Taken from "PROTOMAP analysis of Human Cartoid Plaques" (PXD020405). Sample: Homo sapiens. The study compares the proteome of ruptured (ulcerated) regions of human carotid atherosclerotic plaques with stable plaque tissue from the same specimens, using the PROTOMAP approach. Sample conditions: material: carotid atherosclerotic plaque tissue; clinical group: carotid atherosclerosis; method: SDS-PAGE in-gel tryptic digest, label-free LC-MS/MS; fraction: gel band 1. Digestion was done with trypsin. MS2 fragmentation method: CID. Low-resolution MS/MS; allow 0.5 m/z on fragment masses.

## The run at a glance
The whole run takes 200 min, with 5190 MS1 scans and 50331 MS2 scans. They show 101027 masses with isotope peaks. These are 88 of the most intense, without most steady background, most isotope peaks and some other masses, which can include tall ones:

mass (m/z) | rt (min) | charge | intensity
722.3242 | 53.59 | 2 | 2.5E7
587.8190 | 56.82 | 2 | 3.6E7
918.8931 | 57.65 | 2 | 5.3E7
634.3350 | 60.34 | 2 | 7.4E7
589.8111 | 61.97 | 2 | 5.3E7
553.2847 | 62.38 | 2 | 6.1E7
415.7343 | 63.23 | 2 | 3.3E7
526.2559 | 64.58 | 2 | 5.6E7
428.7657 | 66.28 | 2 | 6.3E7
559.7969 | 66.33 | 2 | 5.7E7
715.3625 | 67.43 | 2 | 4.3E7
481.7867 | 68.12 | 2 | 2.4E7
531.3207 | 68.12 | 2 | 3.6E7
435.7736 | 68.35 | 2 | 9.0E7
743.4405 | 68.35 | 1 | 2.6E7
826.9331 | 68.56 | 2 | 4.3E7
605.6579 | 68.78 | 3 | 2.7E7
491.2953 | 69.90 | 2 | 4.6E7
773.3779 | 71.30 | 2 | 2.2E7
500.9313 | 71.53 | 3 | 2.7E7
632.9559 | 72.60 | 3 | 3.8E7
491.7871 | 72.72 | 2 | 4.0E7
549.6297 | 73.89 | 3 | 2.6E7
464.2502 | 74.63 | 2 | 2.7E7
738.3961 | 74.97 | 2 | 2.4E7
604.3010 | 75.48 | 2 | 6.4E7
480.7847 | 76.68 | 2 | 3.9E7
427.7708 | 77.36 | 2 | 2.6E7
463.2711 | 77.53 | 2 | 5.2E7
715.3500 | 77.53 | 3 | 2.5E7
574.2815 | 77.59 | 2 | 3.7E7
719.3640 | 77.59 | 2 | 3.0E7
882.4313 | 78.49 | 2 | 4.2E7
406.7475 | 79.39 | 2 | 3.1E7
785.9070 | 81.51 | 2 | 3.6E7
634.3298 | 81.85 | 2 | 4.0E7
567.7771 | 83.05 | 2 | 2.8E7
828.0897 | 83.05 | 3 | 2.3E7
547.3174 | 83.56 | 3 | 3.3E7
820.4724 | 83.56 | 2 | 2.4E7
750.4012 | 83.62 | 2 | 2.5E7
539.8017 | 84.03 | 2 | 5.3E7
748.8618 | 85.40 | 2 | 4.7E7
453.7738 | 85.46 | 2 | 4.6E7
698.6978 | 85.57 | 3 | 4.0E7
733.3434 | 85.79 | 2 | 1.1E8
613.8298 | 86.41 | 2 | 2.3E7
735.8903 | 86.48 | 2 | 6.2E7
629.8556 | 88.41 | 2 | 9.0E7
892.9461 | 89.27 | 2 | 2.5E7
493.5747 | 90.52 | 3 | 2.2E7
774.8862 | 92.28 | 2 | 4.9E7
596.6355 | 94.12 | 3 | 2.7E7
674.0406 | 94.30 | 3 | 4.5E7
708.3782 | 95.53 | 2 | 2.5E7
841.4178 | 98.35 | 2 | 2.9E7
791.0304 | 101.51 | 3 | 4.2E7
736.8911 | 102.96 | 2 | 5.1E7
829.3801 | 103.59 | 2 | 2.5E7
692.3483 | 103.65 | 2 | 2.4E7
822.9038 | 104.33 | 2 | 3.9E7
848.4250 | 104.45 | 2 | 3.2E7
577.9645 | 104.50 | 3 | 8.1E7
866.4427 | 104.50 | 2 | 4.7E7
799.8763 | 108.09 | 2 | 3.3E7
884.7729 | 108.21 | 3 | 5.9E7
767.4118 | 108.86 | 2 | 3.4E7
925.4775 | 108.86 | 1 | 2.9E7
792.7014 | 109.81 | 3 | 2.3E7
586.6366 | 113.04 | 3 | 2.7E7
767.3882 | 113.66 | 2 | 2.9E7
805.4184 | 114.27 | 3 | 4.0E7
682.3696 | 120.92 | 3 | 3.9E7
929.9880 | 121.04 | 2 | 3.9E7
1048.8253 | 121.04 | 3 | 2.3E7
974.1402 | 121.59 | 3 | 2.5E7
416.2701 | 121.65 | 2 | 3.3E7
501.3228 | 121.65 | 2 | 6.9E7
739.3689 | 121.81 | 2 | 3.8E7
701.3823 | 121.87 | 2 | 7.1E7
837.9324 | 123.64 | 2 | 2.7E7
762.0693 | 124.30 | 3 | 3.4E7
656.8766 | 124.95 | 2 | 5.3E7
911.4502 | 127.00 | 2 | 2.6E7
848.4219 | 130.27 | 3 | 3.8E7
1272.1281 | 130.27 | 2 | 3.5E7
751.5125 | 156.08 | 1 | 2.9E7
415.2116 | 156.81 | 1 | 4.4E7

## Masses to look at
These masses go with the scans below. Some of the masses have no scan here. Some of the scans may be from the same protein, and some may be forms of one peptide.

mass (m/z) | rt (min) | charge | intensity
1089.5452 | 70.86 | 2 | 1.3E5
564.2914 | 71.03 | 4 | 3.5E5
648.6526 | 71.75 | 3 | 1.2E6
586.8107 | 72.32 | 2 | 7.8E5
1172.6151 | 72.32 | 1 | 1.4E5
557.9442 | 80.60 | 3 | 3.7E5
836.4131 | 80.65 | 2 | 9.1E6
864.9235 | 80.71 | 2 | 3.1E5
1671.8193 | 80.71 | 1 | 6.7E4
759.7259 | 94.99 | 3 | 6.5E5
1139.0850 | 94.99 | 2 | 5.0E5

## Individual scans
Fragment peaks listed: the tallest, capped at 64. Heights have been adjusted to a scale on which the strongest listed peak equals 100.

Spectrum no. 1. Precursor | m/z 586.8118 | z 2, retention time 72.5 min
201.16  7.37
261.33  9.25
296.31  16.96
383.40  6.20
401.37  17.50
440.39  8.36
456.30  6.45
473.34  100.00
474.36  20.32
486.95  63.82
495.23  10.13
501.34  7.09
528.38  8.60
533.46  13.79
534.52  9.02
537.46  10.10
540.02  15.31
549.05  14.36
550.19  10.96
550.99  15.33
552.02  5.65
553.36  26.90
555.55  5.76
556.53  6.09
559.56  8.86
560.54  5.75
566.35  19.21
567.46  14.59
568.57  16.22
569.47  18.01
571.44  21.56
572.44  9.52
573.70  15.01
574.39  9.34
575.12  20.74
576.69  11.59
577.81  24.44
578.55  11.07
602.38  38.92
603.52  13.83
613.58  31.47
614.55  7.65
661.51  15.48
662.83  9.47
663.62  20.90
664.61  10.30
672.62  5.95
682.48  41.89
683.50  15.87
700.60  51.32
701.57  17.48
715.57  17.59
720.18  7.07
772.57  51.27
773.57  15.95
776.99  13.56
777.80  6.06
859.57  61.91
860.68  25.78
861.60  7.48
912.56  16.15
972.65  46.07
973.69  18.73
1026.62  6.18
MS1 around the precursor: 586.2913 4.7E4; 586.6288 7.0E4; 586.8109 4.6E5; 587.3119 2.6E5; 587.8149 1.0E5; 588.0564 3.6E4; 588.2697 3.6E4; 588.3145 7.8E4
Fragment matches:
ion	m/z
y_4	473.34
y_9^2	486.95
y_8	859.57
b_7	700.60
y_7	772.57
y_9	972.65
b_7-H2O	682.48
y_5	602.38
y_8 13C	860.68
precursor-H2O^2	577.81
b_6	571.44
y_4 13C	474.36
y_9 13C	973.69
y_6	715.57
b_4	401.37
b_7 13C	701.57
b_3-H2O	296.31
b_9	912.56
y_7 13C	773.57
b_7-H2O 13C	683.50
y_5 13C	603.52
y_10^2	537.46
b_6 13C	572.44
y_2	261.33
b_5-H2O	440.39
b_2	201.16
y_4-NH3	456.30
b_4-H2O	383.40
b_10	1026.62
a_7	672.62
Interpretation: VTISGLEPDNK - 99%

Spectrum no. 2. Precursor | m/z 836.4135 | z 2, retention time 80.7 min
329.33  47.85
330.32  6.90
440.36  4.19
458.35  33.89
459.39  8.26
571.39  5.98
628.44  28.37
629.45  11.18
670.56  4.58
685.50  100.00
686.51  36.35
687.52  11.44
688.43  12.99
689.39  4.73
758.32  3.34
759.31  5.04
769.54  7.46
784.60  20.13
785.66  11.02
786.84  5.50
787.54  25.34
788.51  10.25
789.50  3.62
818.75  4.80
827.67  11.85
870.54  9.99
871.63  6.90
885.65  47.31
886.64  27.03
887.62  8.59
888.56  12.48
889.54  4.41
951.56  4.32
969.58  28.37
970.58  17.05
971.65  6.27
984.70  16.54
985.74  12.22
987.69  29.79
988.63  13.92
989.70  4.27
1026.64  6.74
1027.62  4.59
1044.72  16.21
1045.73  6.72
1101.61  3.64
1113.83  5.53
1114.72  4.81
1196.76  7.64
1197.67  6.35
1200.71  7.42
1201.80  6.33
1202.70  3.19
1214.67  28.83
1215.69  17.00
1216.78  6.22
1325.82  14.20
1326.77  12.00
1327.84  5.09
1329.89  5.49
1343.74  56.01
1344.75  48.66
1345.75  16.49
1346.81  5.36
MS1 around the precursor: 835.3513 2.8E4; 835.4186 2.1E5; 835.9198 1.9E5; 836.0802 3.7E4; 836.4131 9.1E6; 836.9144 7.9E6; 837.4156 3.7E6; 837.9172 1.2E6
Fragment matches:
ion	m/z
y_7	685.50
b_14	1343.74
b_14 13C	1344.75
y_3	329.33
y_9	885.65
y_7 13C	686.51
y_4	458.35
b_10	987.69
b_13	1214.67
y_6	628.44
b_10-H2O	969.58
y_9 13C	886.64
b_8	787.54
y_8	784.60
b_10-H2O 13C	970.58
b_13 13C	1215.69
y_10	984.70
b_11	1044.72
b_14-H2O	1325.82
b_10 13C	988.63
b_7	688.43
b_9	888.56
y_10 13C	985.74
b_14-H2O 13C	1326.77
precursor-H2O^2	827.67
y_6 13C	629.45
y_8 13C	785.66
b_8 13C	788.51
b_9-H2O	870.54
y_4 13C	459.39
b_13-H2O	1196.76
b_8-H2O	769.54
y_12	1200.71
b_9-H2O 13C	871.63
b_11-H2O	1026.64
b_11 13C	1045.73
b_13-H2O 13C	1197.67
y_12 13C	1201.80
y_5	571.39
y_11	1113.83
y_13	1329.89
y_11 13C	1114.72
b_7 13C	689.39
b_9 13C	889.54
y_4-H2O	440.36
b_12	1101.61
Interpretation: VGGEESEVTVGGLEPGR - 99%

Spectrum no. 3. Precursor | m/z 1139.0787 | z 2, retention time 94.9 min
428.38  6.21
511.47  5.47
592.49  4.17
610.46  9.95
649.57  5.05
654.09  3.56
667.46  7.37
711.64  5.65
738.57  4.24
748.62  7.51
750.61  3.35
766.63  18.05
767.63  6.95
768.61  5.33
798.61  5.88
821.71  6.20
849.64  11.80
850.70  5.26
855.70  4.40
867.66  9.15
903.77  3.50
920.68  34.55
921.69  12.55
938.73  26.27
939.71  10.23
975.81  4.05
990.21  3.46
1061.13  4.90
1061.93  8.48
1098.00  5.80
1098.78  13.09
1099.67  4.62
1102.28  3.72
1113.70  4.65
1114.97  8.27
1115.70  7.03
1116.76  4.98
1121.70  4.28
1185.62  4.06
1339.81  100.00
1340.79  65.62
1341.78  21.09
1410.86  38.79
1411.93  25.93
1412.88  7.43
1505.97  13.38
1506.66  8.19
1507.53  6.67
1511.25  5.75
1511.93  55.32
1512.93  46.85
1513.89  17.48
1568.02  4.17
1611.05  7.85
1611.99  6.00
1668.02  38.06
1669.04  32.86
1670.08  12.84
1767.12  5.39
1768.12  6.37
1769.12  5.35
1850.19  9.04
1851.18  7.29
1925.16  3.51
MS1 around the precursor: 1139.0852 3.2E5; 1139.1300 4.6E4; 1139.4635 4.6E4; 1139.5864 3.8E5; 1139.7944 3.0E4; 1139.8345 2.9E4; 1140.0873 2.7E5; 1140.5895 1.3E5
Fragment matches:
ion	m/z
y_12	1339.81
y_12 13C	1340.79
y_14	1511.93
y_14 13C	1512.93
y_13	1410.86
y_16	1668.02
b_11-H2O	920.68
y_16 13C	1669.04
b_11	938.73
y_13 13C	1411.93
b_9	766.63
b_11-H2O 13C	921.69
b_10-H2O	849.64
b_11 13C	939.71
b_7	610.46
b_10	867.66
b_19	1850.19
y_15	1611.05
b_9-H2O	748.62
b_8	667.46
b_19 13C	1851.18
b_9 13C	767.63
y_17 13C	1768.12
y_4	428.38
y_15 13C	1611.99
b_6	511.47
y_17	1767.12
y_7	768.61
b_10-H2O 13C	850.70
b_8-H2O	649.57
y_21^2	1061.13
y_10	1113.70
y_8	855.70
a_9	738.57
b_7-H2O	592.49
y_19	1925.16
y_7-H2O	750.61
Interpretation: VGPVSAVGVTAPEEESPD[+57.0215]APLAK - 40%; alternatively VGPVSAVGVTAPEEE[+57.0215]SPDAPLAK - 15%; alternatively VGPVSAVGVTAPEE[+57.0215]ESPDAPLAK - 15%

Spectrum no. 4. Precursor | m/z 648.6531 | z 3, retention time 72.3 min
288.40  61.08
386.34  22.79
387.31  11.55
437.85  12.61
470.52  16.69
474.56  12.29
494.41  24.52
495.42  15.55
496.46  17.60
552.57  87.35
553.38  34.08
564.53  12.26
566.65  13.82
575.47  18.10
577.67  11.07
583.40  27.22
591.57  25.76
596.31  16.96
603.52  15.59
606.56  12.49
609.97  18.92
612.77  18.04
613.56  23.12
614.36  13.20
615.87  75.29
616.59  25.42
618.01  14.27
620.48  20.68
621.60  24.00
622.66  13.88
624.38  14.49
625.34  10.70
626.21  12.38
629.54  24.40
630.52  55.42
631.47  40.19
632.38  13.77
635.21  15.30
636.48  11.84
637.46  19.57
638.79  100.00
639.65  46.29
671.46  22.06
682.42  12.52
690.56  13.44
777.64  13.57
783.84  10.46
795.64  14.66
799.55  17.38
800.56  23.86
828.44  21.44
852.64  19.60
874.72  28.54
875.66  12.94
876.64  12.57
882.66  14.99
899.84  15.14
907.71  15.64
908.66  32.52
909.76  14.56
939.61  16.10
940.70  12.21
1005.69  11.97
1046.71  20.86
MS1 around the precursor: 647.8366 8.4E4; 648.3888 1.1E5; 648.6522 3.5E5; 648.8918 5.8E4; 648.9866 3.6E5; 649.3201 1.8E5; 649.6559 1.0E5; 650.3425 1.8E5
Fragment matches:
ion	m/z
y_17^3	615.87
y_16^2	874.72
b_12^2	575.47
y_8	939.61
b_6	635.21
y_14^2	777.64
y_5	682.42
y_8 13C	940.70
Interpretation: VPGHEDGVTISGLEPD[+57.0215]HK - 25%; alternatively VPGHEDGVTISGLEPDH[+57.0215]K - 25%; alternatively VPGHEDGVTISGLE[+57.0215]PDHK - 15%

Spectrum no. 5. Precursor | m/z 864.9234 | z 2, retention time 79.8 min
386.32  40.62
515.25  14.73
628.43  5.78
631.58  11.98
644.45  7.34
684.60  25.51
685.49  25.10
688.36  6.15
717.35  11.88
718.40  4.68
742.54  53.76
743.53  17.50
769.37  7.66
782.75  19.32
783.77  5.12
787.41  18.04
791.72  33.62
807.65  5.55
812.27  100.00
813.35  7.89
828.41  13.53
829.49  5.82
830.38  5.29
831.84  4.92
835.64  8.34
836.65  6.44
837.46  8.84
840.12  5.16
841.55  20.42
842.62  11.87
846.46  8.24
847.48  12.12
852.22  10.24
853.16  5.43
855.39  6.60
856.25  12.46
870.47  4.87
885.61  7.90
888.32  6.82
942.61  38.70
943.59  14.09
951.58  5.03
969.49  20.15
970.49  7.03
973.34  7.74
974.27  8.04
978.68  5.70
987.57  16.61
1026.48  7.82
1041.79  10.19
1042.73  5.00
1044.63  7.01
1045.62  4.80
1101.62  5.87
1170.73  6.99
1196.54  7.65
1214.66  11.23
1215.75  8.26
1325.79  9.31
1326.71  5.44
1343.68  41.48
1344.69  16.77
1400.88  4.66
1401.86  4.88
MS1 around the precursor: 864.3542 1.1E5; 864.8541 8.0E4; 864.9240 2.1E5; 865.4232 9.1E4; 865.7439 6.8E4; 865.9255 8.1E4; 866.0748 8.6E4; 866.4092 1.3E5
Fragment matches: no assignments
Interpretation: no confident match

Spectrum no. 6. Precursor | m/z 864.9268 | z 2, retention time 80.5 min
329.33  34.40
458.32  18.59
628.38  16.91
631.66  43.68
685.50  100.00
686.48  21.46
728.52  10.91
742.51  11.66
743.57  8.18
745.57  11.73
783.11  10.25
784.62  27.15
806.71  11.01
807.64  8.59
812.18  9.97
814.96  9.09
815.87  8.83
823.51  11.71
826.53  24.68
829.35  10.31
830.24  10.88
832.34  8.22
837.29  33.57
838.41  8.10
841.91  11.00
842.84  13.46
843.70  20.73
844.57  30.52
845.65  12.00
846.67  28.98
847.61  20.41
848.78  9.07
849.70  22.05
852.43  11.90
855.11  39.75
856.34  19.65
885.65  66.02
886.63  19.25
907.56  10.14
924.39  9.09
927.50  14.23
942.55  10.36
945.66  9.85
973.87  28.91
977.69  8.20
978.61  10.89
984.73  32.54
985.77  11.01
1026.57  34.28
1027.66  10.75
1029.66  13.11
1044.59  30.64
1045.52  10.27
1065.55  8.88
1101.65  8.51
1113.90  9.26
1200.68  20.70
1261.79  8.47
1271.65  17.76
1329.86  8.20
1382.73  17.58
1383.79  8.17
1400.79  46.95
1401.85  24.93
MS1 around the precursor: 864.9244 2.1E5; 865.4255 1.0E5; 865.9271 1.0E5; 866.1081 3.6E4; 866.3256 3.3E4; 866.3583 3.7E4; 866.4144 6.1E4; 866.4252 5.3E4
Fragment matches:
ion	m/z
y_7	685.50
y_9	885.65
b_14	1400.79
y_3	329.33
b_10-H2O	1026.57
y_10	984.73
b_10	1044.59
b_8	844.57
y_8	784.62
b_14 13C	1401.85
b_8-H2O	826.53
y_7 13C	686.48
y_12	1200.68
y_9 13C	886.63
y_4	458.32
b_13	1271.65
b_14-H2O	1382.73
y_6	628.38
b_9-H2O	927.50
b_8 13C	845.65
b_7	745.57
y_10 13C	985.77
b_10-H2O 13C	1027.66
b_10 13C	1045.52
b_9	945.66
b_11	1101.65
y_13	1329.86
b_14-H2O 13C	1383.79
Interpretation: VGGE[+57.0215]ESEVTVGGLEPGR - 40%; alternatively VGGEE[+57.0215]SEVTVGGLEPGR - 15%; alternatively [+57.0215]-VGGEESEVTVGGLEPGR - 10%

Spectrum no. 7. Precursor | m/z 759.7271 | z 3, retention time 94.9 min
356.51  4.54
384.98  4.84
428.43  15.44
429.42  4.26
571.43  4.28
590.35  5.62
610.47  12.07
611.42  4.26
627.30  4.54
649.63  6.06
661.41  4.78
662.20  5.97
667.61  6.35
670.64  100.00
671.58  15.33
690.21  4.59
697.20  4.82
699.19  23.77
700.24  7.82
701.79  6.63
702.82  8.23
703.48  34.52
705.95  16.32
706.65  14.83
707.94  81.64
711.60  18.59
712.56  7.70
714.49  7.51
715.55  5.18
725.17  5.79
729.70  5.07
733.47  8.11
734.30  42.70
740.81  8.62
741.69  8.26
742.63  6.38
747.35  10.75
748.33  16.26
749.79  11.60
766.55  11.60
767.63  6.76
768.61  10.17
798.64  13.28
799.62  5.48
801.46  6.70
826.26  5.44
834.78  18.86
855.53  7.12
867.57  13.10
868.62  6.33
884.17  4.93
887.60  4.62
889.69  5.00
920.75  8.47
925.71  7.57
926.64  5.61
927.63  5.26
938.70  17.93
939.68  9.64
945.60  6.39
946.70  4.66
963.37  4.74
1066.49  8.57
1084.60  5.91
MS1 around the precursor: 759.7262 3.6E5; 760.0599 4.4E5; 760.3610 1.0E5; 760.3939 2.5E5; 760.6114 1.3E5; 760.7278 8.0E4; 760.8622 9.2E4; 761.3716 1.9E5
Fragment matches:
ion	m/z
y_12^2	670.64
y_16^2	834.78
y_7	711.60
b_11	938.70
y_13^2	705.95
y_4	428.43
y_8	798.64
b_10	867.57
b_7	610.47
b_9	766.55
b_11 13C	939.68
b_15^2	740.81
b_22^2	1066.49
y_7 13C	712.56
b_19^2	925.71
b_9 13C	767.63
b_10 13C	868.62
y_8 13C	799.62
y_17^2	884.17
y_4 13C	429.42
Interpretation: VGPVSAVGVTAPE[+57.0215]EESPDAPLAK - 35%; alternatively VGPVSAVGVTAPEE[+57.0215]ESPDAPLAK - 20%; alternatively VGPVSAVGVTAPEEESPD[+57.0215]APLAK - 10%; alternatively VGPVSAVGVTAPEEE[+57.0215]SPDAPLAK - 5%

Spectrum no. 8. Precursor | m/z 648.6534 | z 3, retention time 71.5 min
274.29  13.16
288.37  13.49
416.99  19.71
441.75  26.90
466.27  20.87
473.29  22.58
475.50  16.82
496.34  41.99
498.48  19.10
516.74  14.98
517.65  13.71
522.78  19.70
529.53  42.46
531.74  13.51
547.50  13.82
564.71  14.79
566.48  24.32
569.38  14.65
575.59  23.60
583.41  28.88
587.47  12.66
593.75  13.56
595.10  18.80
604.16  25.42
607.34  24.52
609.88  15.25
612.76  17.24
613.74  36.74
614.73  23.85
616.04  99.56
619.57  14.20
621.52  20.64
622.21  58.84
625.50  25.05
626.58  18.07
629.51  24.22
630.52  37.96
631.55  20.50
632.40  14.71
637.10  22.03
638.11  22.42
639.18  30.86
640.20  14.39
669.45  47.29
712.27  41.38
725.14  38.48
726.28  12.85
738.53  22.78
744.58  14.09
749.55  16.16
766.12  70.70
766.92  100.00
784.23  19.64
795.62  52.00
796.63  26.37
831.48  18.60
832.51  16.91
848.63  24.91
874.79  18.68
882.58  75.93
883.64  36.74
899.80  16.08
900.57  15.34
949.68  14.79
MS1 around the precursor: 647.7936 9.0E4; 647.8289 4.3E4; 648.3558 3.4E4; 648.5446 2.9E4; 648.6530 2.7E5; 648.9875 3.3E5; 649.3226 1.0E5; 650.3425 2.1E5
Fragment matches:
ion	m/z
y_17^3	616.04
y_8	882.58
y_7	795.62
y_4	496.34
b_14^2	725.14
y_8 13C	883.64
y_7 13C	796.63
b_12^2	604.16
y_5	625.50
b_8	848.63
b_11^2	575.59
y_6	738.53
y_9^2	498.48
y_16^2	874.79
b_9^2	475.50
b_7	749.55
b_17^2	899.80
b_9	949.68
Interpretation: VPGH[+57.0215]EDGVTISGLEPDHK - 25%; alternatively VPGHED[+57.0215]GVTISGLEPDHK - 20%; alternatively VPGHE[+57.0215]DGVTISGLEPDHK - 20%; alternatively [+57.0215]-VPGHEDGVTISGLEPDHK - 5%

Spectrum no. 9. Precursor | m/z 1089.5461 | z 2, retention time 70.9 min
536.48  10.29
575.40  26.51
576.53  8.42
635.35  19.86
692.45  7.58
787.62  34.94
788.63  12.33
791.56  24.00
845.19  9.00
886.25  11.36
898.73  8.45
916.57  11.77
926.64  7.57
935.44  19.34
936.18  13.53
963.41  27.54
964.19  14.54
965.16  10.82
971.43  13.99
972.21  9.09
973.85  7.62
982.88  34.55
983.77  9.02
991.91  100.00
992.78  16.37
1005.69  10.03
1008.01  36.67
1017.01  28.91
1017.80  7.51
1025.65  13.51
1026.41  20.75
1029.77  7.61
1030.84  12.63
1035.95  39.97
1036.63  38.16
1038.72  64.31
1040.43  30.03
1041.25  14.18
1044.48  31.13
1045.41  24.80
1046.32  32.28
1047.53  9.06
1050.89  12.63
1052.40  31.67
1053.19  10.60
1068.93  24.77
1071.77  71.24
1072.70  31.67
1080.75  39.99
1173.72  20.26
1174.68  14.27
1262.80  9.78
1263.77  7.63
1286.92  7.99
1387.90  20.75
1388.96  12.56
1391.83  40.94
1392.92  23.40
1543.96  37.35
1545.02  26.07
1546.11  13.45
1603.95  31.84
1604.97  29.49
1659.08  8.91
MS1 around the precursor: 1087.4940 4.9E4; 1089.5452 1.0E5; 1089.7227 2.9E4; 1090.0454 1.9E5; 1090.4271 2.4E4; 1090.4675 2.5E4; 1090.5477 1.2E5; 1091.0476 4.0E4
Fragment matches:
ion	m/z
y_18^2	991.91
b_14	1391.83
precursor-H2O^2	1080.75
y_14	1543.96
y_6	787.62
b_16	1603.95
y_19^2	1040.43
b_16 13C	1604.97
y_17^2	963.41
y_4	575.40
y_14 13C	1545.02
b_8	791.56
b_14 13C	1392.92
y_12	1387.90
y_10	1173.72
b_6	635.35
y_10 13C	1174.68
y_12 13C	1388.96
y_6 13C	788.63
y_7	916.57
b_10	1005.69
b_13	1262.80
y_15	1659.08
y_4 13C	576.53
y_11	1286.92
b_13 13C	1263.77
y_8	1029.77
b_7	692.45
Interpretation: VPGHEDGVTISGLEPDHKYK - 99%

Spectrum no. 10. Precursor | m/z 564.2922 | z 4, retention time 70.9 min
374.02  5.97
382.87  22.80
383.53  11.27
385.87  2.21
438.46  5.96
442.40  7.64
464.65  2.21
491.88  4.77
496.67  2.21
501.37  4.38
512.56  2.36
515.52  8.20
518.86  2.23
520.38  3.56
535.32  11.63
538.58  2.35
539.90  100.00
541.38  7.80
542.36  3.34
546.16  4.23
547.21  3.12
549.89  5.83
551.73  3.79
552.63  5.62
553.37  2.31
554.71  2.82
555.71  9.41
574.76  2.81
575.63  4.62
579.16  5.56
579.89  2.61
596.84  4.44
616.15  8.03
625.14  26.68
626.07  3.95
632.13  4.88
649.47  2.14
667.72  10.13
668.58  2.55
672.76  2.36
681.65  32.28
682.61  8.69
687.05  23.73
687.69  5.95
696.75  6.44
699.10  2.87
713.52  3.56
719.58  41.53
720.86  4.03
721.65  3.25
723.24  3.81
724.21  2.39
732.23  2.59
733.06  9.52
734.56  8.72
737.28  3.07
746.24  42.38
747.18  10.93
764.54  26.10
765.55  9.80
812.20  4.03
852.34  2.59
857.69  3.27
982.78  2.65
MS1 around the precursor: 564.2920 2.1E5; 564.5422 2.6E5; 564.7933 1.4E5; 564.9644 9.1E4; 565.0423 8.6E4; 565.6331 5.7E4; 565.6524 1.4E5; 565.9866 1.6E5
Fragment matches:
ion	m/z
b_14^2	746.24
b_13^2	681.65
b_12^2	625.14
y_6	764.54
y_18^3	687.05
y_6^2	382.87
y_5 or y_17^3	667.72
y_6 13C	765.55
y_3	438.46
b_5	520.38
Interpretation: VPGHEDRVTISGLEPDNKYK - 99%

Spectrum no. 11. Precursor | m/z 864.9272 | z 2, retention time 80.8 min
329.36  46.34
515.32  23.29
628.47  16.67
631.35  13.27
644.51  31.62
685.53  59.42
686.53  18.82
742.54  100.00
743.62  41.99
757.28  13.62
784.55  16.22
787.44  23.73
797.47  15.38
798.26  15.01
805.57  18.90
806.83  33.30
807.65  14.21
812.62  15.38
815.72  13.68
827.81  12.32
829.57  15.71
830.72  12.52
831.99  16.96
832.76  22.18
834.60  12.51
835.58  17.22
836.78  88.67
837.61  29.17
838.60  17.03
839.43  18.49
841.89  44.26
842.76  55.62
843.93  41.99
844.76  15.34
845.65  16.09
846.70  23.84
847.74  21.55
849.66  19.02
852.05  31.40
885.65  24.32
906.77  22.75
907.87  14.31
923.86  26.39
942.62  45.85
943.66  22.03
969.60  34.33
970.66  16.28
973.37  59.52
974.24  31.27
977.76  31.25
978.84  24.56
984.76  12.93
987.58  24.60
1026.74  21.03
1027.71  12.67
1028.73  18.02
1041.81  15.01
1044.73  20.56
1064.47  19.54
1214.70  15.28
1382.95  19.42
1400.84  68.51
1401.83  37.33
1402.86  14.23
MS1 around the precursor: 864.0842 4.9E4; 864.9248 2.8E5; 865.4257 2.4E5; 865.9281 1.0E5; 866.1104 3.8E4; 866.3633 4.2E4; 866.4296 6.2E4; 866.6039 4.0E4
Against scan 2, the neutral mass is about 57.03 Da heavier. Recurring here: scan 2's b_8, b_10, b_11, b_13 and y_3. Shifted by that mass: that scan's b_14 to 1400.84, y_4 to 515.32, y_5 to 628.47, y_6 to 685.53, y_7 to 742.54.
Fragment matches:
ion	m/z
y_7	742.54
b_14	1400.84
y_6	685.53
y_3	329.36
y_9	942.62
y_7 13C	743.62
b_14 13C	1401.83
b_10-H2O	969.60
b_10	987.58
b_8	787.44
y_4	515.32
y_9 13C	943.66
b_11	1044.73
y_6 13C	686.53
y_5	628.47
b_10-H2O 13C	970.66
b_13	1214.70
y_10	1041.81
y_16^2	815.72
Interpretation: VGGEESEVTVGGLE[+57.0215]PGR - 90%

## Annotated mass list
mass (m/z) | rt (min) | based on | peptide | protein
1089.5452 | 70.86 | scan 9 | VPGHEDGVTISGLEPDHKYK | TNXB
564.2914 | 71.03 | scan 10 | VPGHEDRVTISGLEPDNKYK | TNXB
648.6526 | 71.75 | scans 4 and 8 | VPGHEDGVTISGLEPD[+57.0215]HK (only a guess) | TNXB, if the peptide is right
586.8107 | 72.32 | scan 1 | VTISGLEPDNK | TNXB
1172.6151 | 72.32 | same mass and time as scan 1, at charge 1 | VTISGLEPDNK | TNXB
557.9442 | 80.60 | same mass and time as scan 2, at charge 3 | VGGEESEVTVGGLEPGR | TNXB
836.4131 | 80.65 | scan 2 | VGGEESEVTVGGLEPGR | TNXB
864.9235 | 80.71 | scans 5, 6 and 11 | VGGEESEVTVGGLE[+57.0215]PGR | TNXB
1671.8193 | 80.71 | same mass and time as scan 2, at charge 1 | VGGEESEVTVGGLEPGR | TNXB
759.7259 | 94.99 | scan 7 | VGPVSAVGVTAPE[+57.0215]EESPDAPLAK (only a guess) | TNXB, if the peptide is right
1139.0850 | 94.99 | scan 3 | VGPVSAVGVTAPEEESPD[+57.0215]APLAK (only a guess) | TNXB, if the peptide is right

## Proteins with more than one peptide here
- Scans 1, 2, 9, 10 and 11: 4 peptides of Tenascin-X (TNXB, P22105). These scans cover residues 2141-2157, 2240-2259 and 2349-2368 of its 4244 residues. Scans 3, 4, 6, 7 and 8 may belong here too.